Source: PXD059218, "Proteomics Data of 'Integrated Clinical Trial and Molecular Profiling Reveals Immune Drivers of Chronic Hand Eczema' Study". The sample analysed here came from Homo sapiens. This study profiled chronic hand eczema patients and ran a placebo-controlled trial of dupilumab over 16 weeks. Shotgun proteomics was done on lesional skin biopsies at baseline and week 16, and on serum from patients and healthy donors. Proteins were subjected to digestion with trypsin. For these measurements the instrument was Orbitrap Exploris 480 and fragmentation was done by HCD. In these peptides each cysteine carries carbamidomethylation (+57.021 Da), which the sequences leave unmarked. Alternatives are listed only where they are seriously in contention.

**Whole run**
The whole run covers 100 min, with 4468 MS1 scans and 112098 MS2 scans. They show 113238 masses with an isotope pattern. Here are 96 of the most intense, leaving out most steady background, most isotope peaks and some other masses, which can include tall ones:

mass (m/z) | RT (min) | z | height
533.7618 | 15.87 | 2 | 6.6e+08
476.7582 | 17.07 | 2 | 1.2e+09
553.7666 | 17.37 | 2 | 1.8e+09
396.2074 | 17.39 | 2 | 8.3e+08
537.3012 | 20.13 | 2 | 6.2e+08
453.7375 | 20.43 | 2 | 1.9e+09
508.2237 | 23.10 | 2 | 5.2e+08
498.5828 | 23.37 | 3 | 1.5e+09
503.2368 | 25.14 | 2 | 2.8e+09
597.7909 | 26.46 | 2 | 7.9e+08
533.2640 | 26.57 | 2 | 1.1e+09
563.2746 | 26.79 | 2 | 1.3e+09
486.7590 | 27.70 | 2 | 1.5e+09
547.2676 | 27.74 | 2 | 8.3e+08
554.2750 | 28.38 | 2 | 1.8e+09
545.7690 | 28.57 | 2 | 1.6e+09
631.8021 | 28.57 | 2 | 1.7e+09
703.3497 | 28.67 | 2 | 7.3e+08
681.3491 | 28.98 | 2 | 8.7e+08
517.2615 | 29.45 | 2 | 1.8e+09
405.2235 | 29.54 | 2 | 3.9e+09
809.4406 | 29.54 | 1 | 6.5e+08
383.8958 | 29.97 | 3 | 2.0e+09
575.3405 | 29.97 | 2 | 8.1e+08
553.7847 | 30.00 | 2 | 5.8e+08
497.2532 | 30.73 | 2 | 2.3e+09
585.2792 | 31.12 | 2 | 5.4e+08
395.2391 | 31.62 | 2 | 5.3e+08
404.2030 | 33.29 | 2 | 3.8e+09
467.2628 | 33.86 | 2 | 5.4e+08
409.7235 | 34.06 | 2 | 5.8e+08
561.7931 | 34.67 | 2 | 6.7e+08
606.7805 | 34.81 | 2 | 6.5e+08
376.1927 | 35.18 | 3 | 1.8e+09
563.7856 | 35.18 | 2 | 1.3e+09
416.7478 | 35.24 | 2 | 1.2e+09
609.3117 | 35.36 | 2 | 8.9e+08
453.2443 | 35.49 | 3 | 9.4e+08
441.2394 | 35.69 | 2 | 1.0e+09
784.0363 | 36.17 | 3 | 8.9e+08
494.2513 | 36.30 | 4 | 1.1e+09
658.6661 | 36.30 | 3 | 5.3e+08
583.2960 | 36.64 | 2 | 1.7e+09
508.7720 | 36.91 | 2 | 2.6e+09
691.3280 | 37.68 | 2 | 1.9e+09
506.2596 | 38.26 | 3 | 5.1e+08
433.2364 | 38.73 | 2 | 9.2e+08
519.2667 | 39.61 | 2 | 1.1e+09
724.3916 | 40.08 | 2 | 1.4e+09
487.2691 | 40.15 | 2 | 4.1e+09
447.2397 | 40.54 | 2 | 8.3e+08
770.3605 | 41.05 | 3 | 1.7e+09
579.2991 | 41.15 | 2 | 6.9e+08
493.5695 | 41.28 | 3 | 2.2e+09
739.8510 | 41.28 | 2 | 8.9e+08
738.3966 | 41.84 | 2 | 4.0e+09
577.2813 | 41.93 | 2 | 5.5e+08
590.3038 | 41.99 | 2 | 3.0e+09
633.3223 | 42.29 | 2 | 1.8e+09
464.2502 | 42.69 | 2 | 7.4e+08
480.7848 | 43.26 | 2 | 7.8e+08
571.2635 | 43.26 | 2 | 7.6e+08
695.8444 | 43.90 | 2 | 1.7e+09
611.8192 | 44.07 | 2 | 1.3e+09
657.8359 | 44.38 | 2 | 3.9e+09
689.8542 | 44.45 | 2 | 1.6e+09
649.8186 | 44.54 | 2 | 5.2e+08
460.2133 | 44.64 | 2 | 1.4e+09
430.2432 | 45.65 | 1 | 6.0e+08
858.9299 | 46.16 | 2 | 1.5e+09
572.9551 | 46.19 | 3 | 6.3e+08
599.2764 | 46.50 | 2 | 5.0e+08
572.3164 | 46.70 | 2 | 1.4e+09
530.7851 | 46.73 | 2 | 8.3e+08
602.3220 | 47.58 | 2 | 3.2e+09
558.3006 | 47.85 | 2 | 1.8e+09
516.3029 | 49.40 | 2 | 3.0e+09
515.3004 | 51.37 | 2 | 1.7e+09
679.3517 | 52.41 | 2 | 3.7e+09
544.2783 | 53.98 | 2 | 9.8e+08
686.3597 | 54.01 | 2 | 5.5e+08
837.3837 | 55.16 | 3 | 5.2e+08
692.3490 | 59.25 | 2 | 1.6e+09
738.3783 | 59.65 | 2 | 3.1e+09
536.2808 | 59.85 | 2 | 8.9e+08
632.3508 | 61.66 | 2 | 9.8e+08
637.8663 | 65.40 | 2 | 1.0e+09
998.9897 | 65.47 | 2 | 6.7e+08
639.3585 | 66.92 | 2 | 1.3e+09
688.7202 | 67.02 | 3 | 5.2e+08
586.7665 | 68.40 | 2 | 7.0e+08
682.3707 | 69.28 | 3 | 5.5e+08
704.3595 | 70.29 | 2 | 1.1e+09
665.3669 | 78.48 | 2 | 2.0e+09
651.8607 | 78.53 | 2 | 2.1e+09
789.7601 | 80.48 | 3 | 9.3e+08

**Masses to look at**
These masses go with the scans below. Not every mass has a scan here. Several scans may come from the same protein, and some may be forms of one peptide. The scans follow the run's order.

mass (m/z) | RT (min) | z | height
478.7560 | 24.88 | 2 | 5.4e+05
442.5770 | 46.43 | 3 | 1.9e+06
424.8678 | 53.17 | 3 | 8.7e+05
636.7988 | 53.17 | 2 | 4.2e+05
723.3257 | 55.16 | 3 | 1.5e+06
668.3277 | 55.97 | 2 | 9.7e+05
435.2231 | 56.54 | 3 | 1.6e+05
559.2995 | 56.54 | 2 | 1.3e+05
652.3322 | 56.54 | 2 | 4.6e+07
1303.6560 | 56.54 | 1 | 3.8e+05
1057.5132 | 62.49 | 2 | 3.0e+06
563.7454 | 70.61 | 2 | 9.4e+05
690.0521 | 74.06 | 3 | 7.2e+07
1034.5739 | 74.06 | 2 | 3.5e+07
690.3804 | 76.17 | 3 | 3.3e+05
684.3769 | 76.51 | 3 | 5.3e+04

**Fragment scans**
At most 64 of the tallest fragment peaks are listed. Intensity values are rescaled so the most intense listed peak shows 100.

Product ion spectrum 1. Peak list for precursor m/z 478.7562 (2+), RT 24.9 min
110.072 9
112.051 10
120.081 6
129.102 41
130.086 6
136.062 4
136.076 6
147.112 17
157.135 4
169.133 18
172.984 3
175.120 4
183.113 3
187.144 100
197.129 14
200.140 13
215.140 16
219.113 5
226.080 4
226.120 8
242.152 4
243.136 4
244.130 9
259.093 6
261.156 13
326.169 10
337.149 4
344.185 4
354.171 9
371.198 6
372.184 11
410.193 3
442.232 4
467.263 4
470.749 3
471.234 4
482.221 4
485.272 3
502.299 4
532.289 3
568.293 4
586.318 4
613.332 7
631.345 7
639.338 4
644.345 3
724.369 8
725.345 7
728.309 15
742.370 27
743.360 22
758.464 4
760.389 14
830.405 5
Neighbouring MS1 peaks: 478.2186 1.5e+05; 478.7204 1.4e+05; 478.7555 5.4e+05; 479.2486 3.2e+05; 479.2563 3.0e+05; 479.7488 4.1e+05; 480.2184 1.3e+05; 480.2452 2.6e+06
Peaks accounted for: 147.112: y1 +K; 261.156: y2 +N; 502.299: y4 +LQ; 631.345: y5 +E; 742.370: y6 +E(-18.01); 215.140: b2 +TI; 326.169: b3 +E(-18.01); 568.293: b5 +EL; 129.102: y1-H2O; 130.086: y1-NH3; 244.130: y2-NH3; 372.184: y3-NH3; 485.272: y4-NH3; 243.136: y4-NH3 2+; 613.332: y5-H2O; 724.369: y6-H2O; 725.345: y6-NH3; 197.129: b2-H2O; 187.144: a2; 482.221: int. E(-18.01)ELQ
Proposed sequence: TIE(-18.01)ELQNK
Estimated confidence: 55%
Other candidates: TIEE(-18.01)LQNK (confidence 20%); T(-18.01)IEELQNK (confidence 15%)
The fragments leave the site open.
Source protein: Keratin, type I cytoskeletal 17 (KRT17, Q04695) (or a close relative)

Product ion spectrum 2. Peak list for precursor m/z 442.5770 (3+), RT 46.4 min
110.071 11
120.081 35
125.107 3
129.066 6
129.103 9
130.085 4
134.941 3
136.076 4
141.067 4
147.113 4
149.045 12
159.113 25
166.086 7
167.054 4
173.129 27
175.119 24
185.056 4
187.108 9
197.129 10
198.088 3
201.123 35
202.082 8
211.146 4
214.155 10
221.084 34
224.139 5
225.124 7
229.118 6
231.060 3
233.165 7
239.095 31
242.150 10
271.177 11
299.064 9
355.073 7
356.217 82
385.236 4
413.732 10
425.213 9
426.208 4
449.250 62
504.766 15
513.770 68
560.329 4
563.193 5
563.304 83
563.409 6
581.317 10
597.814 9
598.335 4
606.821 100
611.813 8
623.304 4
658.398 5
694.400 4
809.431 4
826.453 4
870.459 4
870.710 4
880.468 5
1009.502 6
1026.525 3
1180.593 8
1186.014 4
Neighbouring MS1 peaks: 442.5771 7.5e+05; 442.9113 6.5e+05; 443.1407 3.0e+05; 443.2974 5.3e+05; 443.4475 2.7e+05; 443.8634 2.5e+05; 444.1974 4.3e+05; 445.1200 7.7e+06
Peaks accounted for: 175.119: y1 +R; 356.217: y6 2+; 826.453: y7 +D; 413.732: y7 2+; 449.250: y8 2+ +A; 1026.525: y9 +E; 513.770: y9 2+; 563.304: y10 2+ +V; 606.821: y11 2+ +S; 201.123: b2 +LS; 581.317: y5-NH3; 694.400: y6-NH3; 809.431: y7-NH3; 880.468: y8-NH3; 1009.502: y9-NH3; 504.766: y9-H2O 2+; 597.814: y11-H2O 2+; 173.129: a2; 159.113: int. SV-CO; 187.108: int. SV; 229.118: int. VE
Proposed sequence: LSVEADIN(-17.03)GLRR
Estimated confidence: 70%
Other candidates: other (confidence 30%)
Source protein: Keratin, type I cytoskeletal 17 (KRT17, Q04695) (or a close relative), if the peptide is right

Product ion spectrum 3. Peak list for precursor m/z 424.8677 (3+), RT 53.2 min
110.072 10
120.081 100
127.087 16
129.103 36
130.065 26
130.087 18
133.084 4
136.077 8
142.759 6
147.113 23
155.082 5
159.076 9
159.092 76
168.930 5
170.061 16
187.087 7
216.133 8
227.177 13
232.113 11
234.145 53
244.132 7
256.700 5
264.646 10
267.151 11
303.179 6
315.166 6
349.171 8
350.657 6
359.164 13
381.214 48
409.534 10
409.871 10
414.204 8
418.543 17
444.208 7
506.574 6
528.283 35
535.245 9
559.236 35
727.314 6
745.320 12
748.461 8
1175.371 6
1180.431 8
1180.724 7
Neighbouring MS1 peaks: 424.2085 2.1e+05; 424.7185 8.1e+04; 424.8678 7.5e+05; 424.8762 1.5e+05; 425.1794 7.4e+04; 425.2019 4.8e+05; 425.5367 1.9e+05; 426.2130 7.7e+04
Peaks accounted for: 147.113: y1 +K; 234.145: y2 +S; 381.214: y3 +F; 528.283: y4 +F; 264.646: y4 2+; 244.132: b2 +KD; 315.166: b3 +A; 444.208: b4 +E; 559.236: b5 +D; 745.320: b6 +W; 129.103: y1-H2O; 130.087: y1-NH3; 349.171: y5-NH3 2+; 727.314: b6-H2O; 216.133: a2; 120.081: F immonium; 159.092: W immonium
Proposed sequence: KDAEDWFFSK
Estimated confidence: 99%
Source protein: Keratin, type I cytoskeletal 17 (KRT17, Q04695) (or a close relative)

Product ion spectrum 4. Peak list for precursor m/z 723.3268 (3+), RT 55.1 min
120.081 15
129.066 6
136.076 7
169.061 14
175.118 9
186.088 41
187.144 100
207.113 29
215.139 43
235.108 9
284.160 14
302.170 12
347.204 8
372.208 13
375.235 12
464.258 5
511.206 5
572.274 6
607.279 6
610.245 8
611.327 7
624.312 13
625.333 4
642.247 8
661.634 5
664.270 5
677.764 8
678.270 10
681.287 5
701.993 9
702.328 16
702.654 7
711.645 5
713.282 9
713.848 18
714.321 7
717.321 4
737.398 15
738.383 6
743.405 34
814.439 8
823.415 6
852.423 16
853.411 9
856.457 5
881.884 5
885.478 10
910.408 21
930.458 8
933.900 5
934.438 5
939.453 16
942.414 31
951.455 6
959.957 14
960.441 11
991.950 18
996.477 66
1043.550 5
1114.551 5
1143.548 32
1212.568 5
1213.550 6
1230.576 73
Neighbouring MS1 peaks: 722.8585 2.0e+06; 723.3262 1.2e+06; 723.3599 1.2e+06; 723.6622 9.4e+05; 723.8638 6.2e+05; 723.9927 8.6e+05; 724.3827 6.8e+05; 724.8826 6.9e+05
Peaks accounted for: 175.118: y1 +R; 375.235: y3 +LS; 743.405: y7; 372.208: y7 2+; 814.439: y8 +A; 885.478: y9 +A; 942.414: y18 2+; 991.950: y19 2+ +V; 661.634: y19 3+; 186.088: b2 +GQ; 933.900: y18-NH3 2+; 169.061: b2-NH3; 701.993: prec-CH4SO 3+; 717.321: prec-H2O 3+; 702.328: prec-CH4SO 3+ 13C
Proposed sequence: GQVGGEINVEM(+15.99)DAAPGVDLSR with a potassium ion in place of a proton (+37.956 Da) (unlocalised)
Estimated confidence: 40%
Other candidates: other (confidence 60%)
Source protein: Keratin, type I cytoskeletal 17 (KRT17, Q04695) (or a close relative), if the peptide is right

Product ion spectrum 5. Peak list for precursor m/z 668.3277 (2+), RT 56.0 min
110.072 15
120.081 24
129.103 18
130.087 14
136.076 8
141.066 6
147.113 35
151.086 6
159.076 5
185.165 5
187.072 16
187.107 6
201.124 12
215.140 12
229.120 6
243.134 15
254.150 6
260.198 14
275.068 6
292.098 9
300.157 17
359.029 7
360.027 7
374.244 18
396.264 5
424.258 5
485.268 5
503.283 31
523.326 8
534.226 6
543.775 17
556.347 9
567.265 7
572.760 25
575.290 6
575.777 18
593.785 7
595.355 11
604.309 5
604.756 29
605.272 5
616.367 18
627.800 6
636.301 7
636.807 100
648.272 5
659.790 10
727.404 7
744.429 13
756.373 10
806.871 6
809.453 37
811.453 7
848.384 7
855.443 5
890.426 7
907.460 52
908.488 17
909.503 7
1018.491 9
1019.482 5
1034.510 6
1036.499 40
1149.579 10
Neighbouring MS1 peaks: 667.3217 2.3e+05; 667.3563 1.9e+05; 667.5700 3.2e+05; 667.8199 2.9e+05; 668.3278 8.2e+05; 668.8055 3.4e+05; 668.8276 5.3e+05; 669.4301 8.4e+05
Peaks accounted for: 147.113: y1 +K; 260.198: y2 +L; 374.244: y3 +N; 503.283: y4 +E; 616.367: y5 +I; 744.429: y6 +Q; 907.460: y7 +M(+31.99); 1036.499: y8 +E; 1149.579: y9 +L; 575.290: y9 2+; 187.072: b2 +AD; 300.157: b3 +L; 129.103: y1-H2O; 130.087: y1-NH3; 485.268: y4-H2O; 727.404: y6-NH3; 890.426: y7-NH3; 1018.491: y8-H2O; 1019.482: y8-NH3; 159.076: a2; 534.226: int. LEM(+31.99)Q
Proposed sequence: ADLEM(+31.99)QIENLK
Estimated confidence: 90%
Source protein: Keratin, type I cytoskeletal 17 (KRT17, Q04695) (or a close relative)

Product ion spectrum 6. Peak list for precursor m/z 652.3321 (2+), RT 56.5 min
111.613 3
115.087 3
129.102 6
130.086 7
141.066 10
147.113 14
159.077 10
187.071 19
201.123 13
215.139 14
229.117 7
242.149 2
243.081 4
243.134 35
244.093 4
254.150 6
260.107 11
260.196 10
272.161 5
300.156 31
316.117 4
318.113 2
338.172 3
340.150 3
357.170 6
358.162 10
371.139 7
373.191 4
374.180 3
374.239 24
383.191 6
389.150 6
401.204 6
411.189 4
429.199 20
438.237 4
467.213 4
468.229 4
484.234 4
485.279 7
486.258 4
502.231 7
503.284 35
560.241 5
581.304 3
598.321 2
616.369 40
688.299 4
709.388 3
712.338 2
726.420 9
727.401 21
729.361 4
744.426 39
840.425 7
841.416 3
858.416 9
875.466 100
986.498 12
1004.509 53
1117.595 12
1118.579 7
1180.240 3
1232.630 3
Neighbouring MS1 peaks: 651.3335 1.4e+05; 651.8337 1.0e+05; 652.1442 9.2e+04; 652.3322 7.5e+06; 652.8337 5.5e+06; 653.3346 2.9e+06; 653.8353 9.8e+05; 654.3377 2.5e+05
Against scan 5, this peptide measures about 31.99 Da lighter. The peaks in common include scan 5's b2, b3, y1, y2, y3, y4, y5 and y6. Moved by the same mass: scan 5's y7 to 875.466, y8 to 1004.509, y9 to 1117.595.
Peaks accounted for: 147.113: y1 +K; 260.196: y2 +L; 374.239: y3 +N; 503.284: y4 +E; 616.369: y5 +I; 744.426: y6 +Q; 875.466: y7 +M; 438.237: y7 2+; 1004.509: y8 +E; 1117.595: y9 +L; 1232.630: y10 +D; 187.071: b2 +AD; 300.156: b3 +L; 429.199: b4 +E; 560.241: b5 +M; 688.299: b6 +Q; 129.102: y1-H2O; 130.086: y1-NH3; 486.258: y4-NH3; 726.420: y6-H2O; 727.401: y6-NH3; 986.498: y8-H2O; 411.189: b4-H2O; 159.077: a2; 272.161: a3; 401.204: a4; 201.123: int. DL-CO; 215.139: int. LE-CO; 229.117: int. DL; 242.149: int. QI; 243.134: int. LE; 244.093: int. EN; 260.107: int. MQ; 340.150: int. DLE-H2O; 358.162: int. DLE; 371.139: int. EMQ-H2O; 373.191: int. MQI; 389.150: int. EMQ; 502.231: int. LEMQ
Proposed sequence: ADLEMQIENLK
Estimated confidence: 99%
Source protein: Keratin, type I cytoskeletal 17 (KRT17, Q04695) (or a close relative)

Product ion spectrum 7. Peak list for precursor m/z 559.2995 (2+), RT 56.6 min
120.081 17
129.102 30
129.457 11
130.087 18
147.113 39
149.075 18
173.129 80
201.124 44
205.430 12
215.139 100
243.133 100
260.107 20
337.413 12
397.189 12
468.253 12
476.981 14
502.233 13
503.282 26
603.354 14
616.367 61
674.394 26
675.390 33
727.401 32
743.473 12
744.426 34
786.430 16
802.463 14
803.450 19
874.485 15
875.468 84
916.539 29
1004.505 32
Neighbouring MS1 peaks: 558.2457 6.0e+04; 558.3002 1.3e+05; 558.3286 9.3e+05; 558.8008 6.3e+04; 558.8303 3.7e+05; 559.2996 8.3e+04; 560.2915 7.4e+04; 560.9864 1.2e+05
Relative to scan 6, the neutral mass is about 186.07 Da lighter. The two peak together, so the shorter may have broken off the longer in the ion source. Recurring here: scan 6's y1, y4, y5, y6, y7 and y8. Shifted by that mass: scan 6's b4 to 243.133 (b2 here), b6 to 502.233 (b4 here).
Peaks accounted for: 147.113: y1 +K; 503.282: y4 +ENL; 616.367: y5 +I; 744.426: y6 +Q; 875.468: y7 +M; 1004.505: y8 +E; 243.133: b2 +LE; 502.233: b4 +MQ; 129.102: y1-H2O; 130.087: y1-NH3; 727.401: y6-NH3; 215.139: a2; 260.107: int. MQ
Proposed sequence: LEMQIENLK
Estimated confidence: 99%
Source protein: Keratin, type I cytoskeletal 17 (KRT17, Q04695) (or a close relative)

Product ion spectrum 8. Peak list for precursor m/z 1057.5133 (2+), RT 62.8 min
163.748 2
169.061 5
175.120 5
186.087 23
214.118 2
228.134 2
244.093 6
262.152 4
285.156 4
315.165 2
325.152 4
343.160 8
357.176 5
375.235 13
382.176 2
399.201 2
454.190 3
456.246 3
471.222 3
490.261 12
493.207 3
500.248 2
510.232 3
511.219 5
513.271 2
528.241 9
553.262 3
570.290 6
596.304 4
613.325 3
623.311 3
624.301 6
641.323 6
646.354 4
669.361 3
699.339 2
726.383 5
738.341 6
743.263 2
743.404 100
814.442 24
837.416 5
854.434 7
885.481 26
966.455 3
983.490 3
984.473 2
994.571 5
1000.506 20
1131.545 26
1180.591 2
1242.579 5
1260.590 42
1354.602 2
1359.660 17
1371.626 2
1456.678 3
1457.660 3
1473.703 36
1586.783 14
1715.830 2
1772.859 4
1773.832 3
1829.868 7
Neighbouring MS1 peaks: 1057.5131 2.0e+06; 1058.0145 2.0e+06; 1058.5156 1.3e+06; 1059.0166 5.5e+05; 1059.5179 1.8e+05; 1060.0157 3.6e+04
Peaks accounted for: 175.120: y1 +R; 262.152: y2 +S; 375.235: y3 +L; 490.261: y4 +D; 646.354: y6 +GV; 743.404: y7 +P; 814.442: y8 +A; 885.481: y9 +A; 1000.506: y10 +D; 1131.545: y11 +M; 1260.590: y12 +E; 1359.660: y13 +V; 1473.703: y14 +N; 1586.783: y15 +I; 1715.830: y16 +E; 1772.859: y17 +G; 1829.868: y18 +G; 186.087: b2 +GQ; 285.156: b3 +V; 399.201: b5 +GG; 528.241: b6 +E; 641.323: b7 +I; 854.434: b9 +NV; 983.490: b10 +E; 1371.626: b14; 726.383: y7-NH3; 1242.579: y12-H2O; 1456.678: y14-NH3; 169.061: b2-NH3; 325.152: b4-NH3; 382.176: b5-NH3; 510.232: b6-H2O; 511.219: b6-NH3; 623.311: b7-H2O; 624.301: b7-NH3; 738.341: b8-NH3; 837.416: b9-NH3; 966.455: b10-NH3; 1354.602: b14-NH3; 500.248: a6; 214.118: int. NV; 228.134: int. QV; 244.093: int. GGE; 343.160: int. NVE; 357.176: int. EIN; 456.246: int. EINV
Proposed sequence: GQVGGEINVEMDAAPGVDLSR
Estimated confidence: 99%
Source protein: Keratin, type I cytoskeletal 17 (KRT17, Q04695) (or a close relative)

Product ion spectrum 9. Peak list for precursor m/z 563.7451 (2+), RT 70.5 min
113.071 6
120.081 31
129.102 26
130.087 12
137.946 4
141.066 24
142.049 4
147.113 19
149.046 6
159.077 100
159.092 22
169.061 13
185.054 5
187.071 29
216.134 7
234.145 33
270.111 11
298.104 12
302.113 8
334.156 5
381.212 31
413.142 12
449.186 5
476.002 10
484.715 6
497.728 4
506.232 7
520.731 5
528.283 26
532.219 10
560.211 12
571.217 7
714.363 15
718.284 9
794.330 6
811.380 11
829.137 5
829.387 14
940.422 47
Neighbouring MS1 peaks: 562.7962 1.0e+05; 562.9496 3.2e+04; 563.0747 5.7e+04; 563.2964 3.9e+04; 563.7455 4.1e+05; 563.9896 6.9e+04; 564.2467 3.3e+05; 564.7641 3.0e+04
Against scan 3, this peptide measures about 146.11 Da lighter. The peaks in common include that scan's y1, y2, y3 and y4. Moved by the same mass: that scan's b4 to 298.104 (b3 here).
Peaks accounted for: 147.113: y1 +K; 234.145: y2 +S; 381.212: y3 +F; 528.283: y4 +F; 714.363: y5 +W; 829.387: y6 +D; 940.422: y7 +E(-18.01); 506.232: y8 2+ +A; 187.071: b2 +DA; 298.104: b3 +E(-18.01); 129.102: y1-H2O; 130.087: y1-NH3; 216.134: y2-H2O; 811.380: y6-H2O; 169.061: b2-H2O; 159.077: a2; 270.111: a3; 302.113: int. DW; 334.156: int. WF; 413.142: int. E(-18.01)DW; 560.211: int. E(-18.01)DWF; 120.081: F immonium; 159.092: W immonium
Proposed sequence: DAE(-18.01)DWFFSK
Estimated confidence: 75%
Other candidates: DAED(-18.01)WFFSK (confidence 10%); D(-18.01)AEDWFFSK (confidence 5%)
The fragments leave the site open.
Source protein: Keratin, type I cytoskeletal 17 (KRT17, Q04695) (or a close relative)

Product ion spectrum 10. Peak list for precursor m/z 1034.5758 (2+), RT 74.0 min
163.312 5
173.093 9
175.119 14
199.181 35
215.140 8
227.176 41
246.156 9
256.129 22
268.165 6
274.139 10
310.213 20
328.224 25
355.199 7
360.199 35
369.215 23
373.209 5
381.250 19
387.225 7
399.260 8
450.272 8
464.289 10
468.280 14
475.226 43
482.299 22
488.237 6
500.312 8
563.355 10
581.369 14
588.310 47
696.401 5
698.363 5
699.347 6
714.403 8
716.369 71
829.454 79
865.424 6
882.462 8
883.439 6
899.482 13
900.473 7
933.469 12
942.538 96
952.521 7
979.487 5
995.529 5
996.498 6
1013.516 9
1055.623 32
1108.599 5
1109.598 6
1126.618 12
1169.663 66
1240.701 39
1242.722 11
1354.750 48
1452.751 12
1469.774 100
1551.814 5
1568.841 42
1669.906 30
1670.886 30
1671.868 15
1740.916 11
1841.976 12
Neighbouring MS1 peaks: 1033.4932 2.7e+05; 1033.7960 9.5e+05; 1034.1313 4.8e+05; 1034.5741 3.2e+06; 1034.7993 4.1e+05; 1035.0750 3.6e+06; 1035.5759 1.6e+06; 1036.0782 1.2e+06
Peaks accounted for: 175.119: y1 +R; 246.156: y2 +A; 360.199: y3 +N; 475.226: y4 +D; 588.310: y5 +I; 716.369: y6 +Q; 829.454: y7 +L; 942.538: y8 +L; 1055.623: y9 +I; 1169.663: y10 +N; 1240.701: y11 +A; 1354.750: y12 +N; 1469.774: y13 +D; 1568.841: y14 +V; 1740.916: y16 +AT; 1841.976: y17 +T; 227.176: b2 +IL; 328.224: b3 +T; 399.260: b4 +A; 500.312: b5 +T; 714.403: b7 +VD; 899.482: b9 +NA; 1126.618: b11 +NI; 698.363: y6-H2O; 699.347: y6-NH3; 1452.751: y13-NH3; 1551.814: y14-NH3; 310.213: b3-H2O; 381.250: b4-H2O; 482.299: b5-H2O; 581.369: b6-H2O; 882.462: b9-NH3; 996.498: b10-NH3; 1108.599: b11-H2O; 199.181: a2; 173.093: int. TA; 215.140: int. LT; 256.129: int. TAT-H2O; 274.139: int. TAT; 373.209: int. TATV; 387.225: int. LTAT; 1109.598: b11-H2O 13C
Proposed sequence: ILTATVDNANILLQIDNAR
Estimated confidence: 99%
Source protein: Keratin, type I cytoskeletal 17 (KRT17, Q04695) (or a close relative)

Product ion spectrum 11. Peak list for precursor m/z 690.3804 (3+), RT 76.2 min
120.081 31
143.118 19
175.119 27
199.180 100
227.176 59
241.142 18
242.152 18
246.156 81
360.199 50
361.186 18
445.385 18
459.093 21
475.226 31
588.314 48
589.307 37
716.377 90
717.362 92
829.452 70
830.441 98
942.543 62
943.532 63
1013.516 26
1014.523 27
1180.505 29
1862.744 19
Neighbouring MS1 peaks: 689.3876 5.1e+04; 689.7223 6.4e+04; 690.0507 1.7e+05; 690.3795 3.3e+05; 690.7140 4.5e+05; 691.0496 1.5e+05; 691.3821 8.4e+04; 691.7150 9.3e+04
Peaks accounted for: 175.119: y1 +R; 246.156: y2 +A; 360.199: y3 +N; 475.226: y4 +D; 588.314: y5 +I; 716.377: y6 +Q; 829.452: y7 +L; 942.543: y8 +L; 227.176: b2 +IL; 1014.523: b10; 199.180: a2; 242.152: int. LQ
Proposed sequence: ILTATVDN(+0.98)ANILLQIDNAR
Estimated confidence: 45%
Other candidates: ILTATVDNAN(+0.98)ILLQIDNAR (confidence 40%); ILTATVDNANILLQ(+0.98)IDNAR (confidence 10%)
The fragments leave the site open.
Source protein: Keratin, type I cytoskeletal 17 (KRT17, Q04695) (or a close relative)

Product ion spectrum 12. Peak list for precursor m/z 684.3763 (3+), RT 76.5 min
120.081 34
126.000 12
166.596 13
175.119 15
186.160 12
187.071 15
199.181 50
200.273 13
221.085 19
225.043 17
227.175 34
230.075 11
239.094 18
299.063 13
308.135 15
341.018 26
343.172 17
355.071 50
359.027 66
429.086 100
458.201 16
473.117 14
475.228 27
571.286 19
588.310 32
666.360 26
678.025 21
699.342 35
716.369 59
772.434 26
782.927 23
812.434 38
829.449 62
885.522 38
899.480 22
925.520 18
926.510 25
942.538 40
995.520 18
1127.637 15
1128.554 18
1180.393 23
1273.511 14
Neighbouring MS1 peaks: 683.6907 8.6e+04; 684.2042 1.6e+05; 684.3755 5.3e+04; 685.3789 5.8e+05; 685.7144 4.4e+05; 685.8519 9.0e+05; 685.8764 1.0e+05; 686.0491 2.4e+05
Peaks accounted for: nothing assigned
Proposed sequence: not identified

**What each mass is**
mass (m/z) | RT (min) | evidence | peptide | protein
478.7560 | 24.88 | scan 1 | TIE(-18.01)ELQNK (site uncertain) | KRT17 (or a close relative)
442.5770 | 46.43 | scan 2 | LSVEADIN(-17.03)GLRR (uncertain) | KRT17 (or a close relative), if the peptide is right
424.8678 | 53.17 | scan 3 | KDAEDWFFSK | KRT17 (or a close relative)
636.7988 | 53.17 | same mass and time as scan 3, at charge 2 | KDAEDWFFSK | KRT17 (or a close relative)
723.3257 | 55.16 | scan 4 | GQVGGEINVEM(+15.99)DAAPGVDLSR + a potassium ion in place of a proton (+37.956 Da) (site open) (only a guess) | KRT17 (or a close relative), if the peptide is right
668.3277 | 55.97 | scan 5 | ADLEM(+31.99)QIENLK | KRT17 (or a close relative)
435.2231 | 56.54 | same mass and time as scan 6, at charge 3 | ADLEMQIENLK | KRT17 (or a close relative)
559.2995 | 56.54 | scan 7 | LEMQIENLK | KRT17 (or a close relative)
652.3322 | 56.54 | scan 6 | ADLEMQIENLK | KRT17 (or a close relative)
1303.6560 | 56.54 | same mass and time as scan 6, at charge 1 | ADLEMQIENLK | KRT17 (or a close relative)
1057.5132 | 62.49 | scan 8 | GQVGGEINVEMDAAPGVDLSR | KRT17 (or a close relative)
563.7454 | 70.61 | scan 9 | DAE(-18.01)DWFFSK (site uncertain) | KRT17 (or a close relative)
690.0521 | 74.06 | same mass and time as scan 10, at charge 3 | ILTATVDNANILLQIDNAR | KRT17 (or a close relative)
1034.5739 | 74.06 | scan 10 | ILTATVDNANILLQIDNAR | KRT17 (or a close relative)
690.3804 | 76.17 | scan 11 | ILTATVDN(+0.98)ANILLQIDNAR (site uncertain) | KRT17 (or a close relative)
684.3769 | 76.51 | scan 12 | not assigned | -

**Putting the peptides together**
- Scans 1, 3, 5, 6, 7, 8, 9, 10 and 11: 7 peptides of Keratin, type I cytoskeletal 17 (KRT17, Q04695). These scans cover residues 137-163, 202-212, 231-251 and 269-278 of its 432 residues. Scans 2 and 4 may belong here too.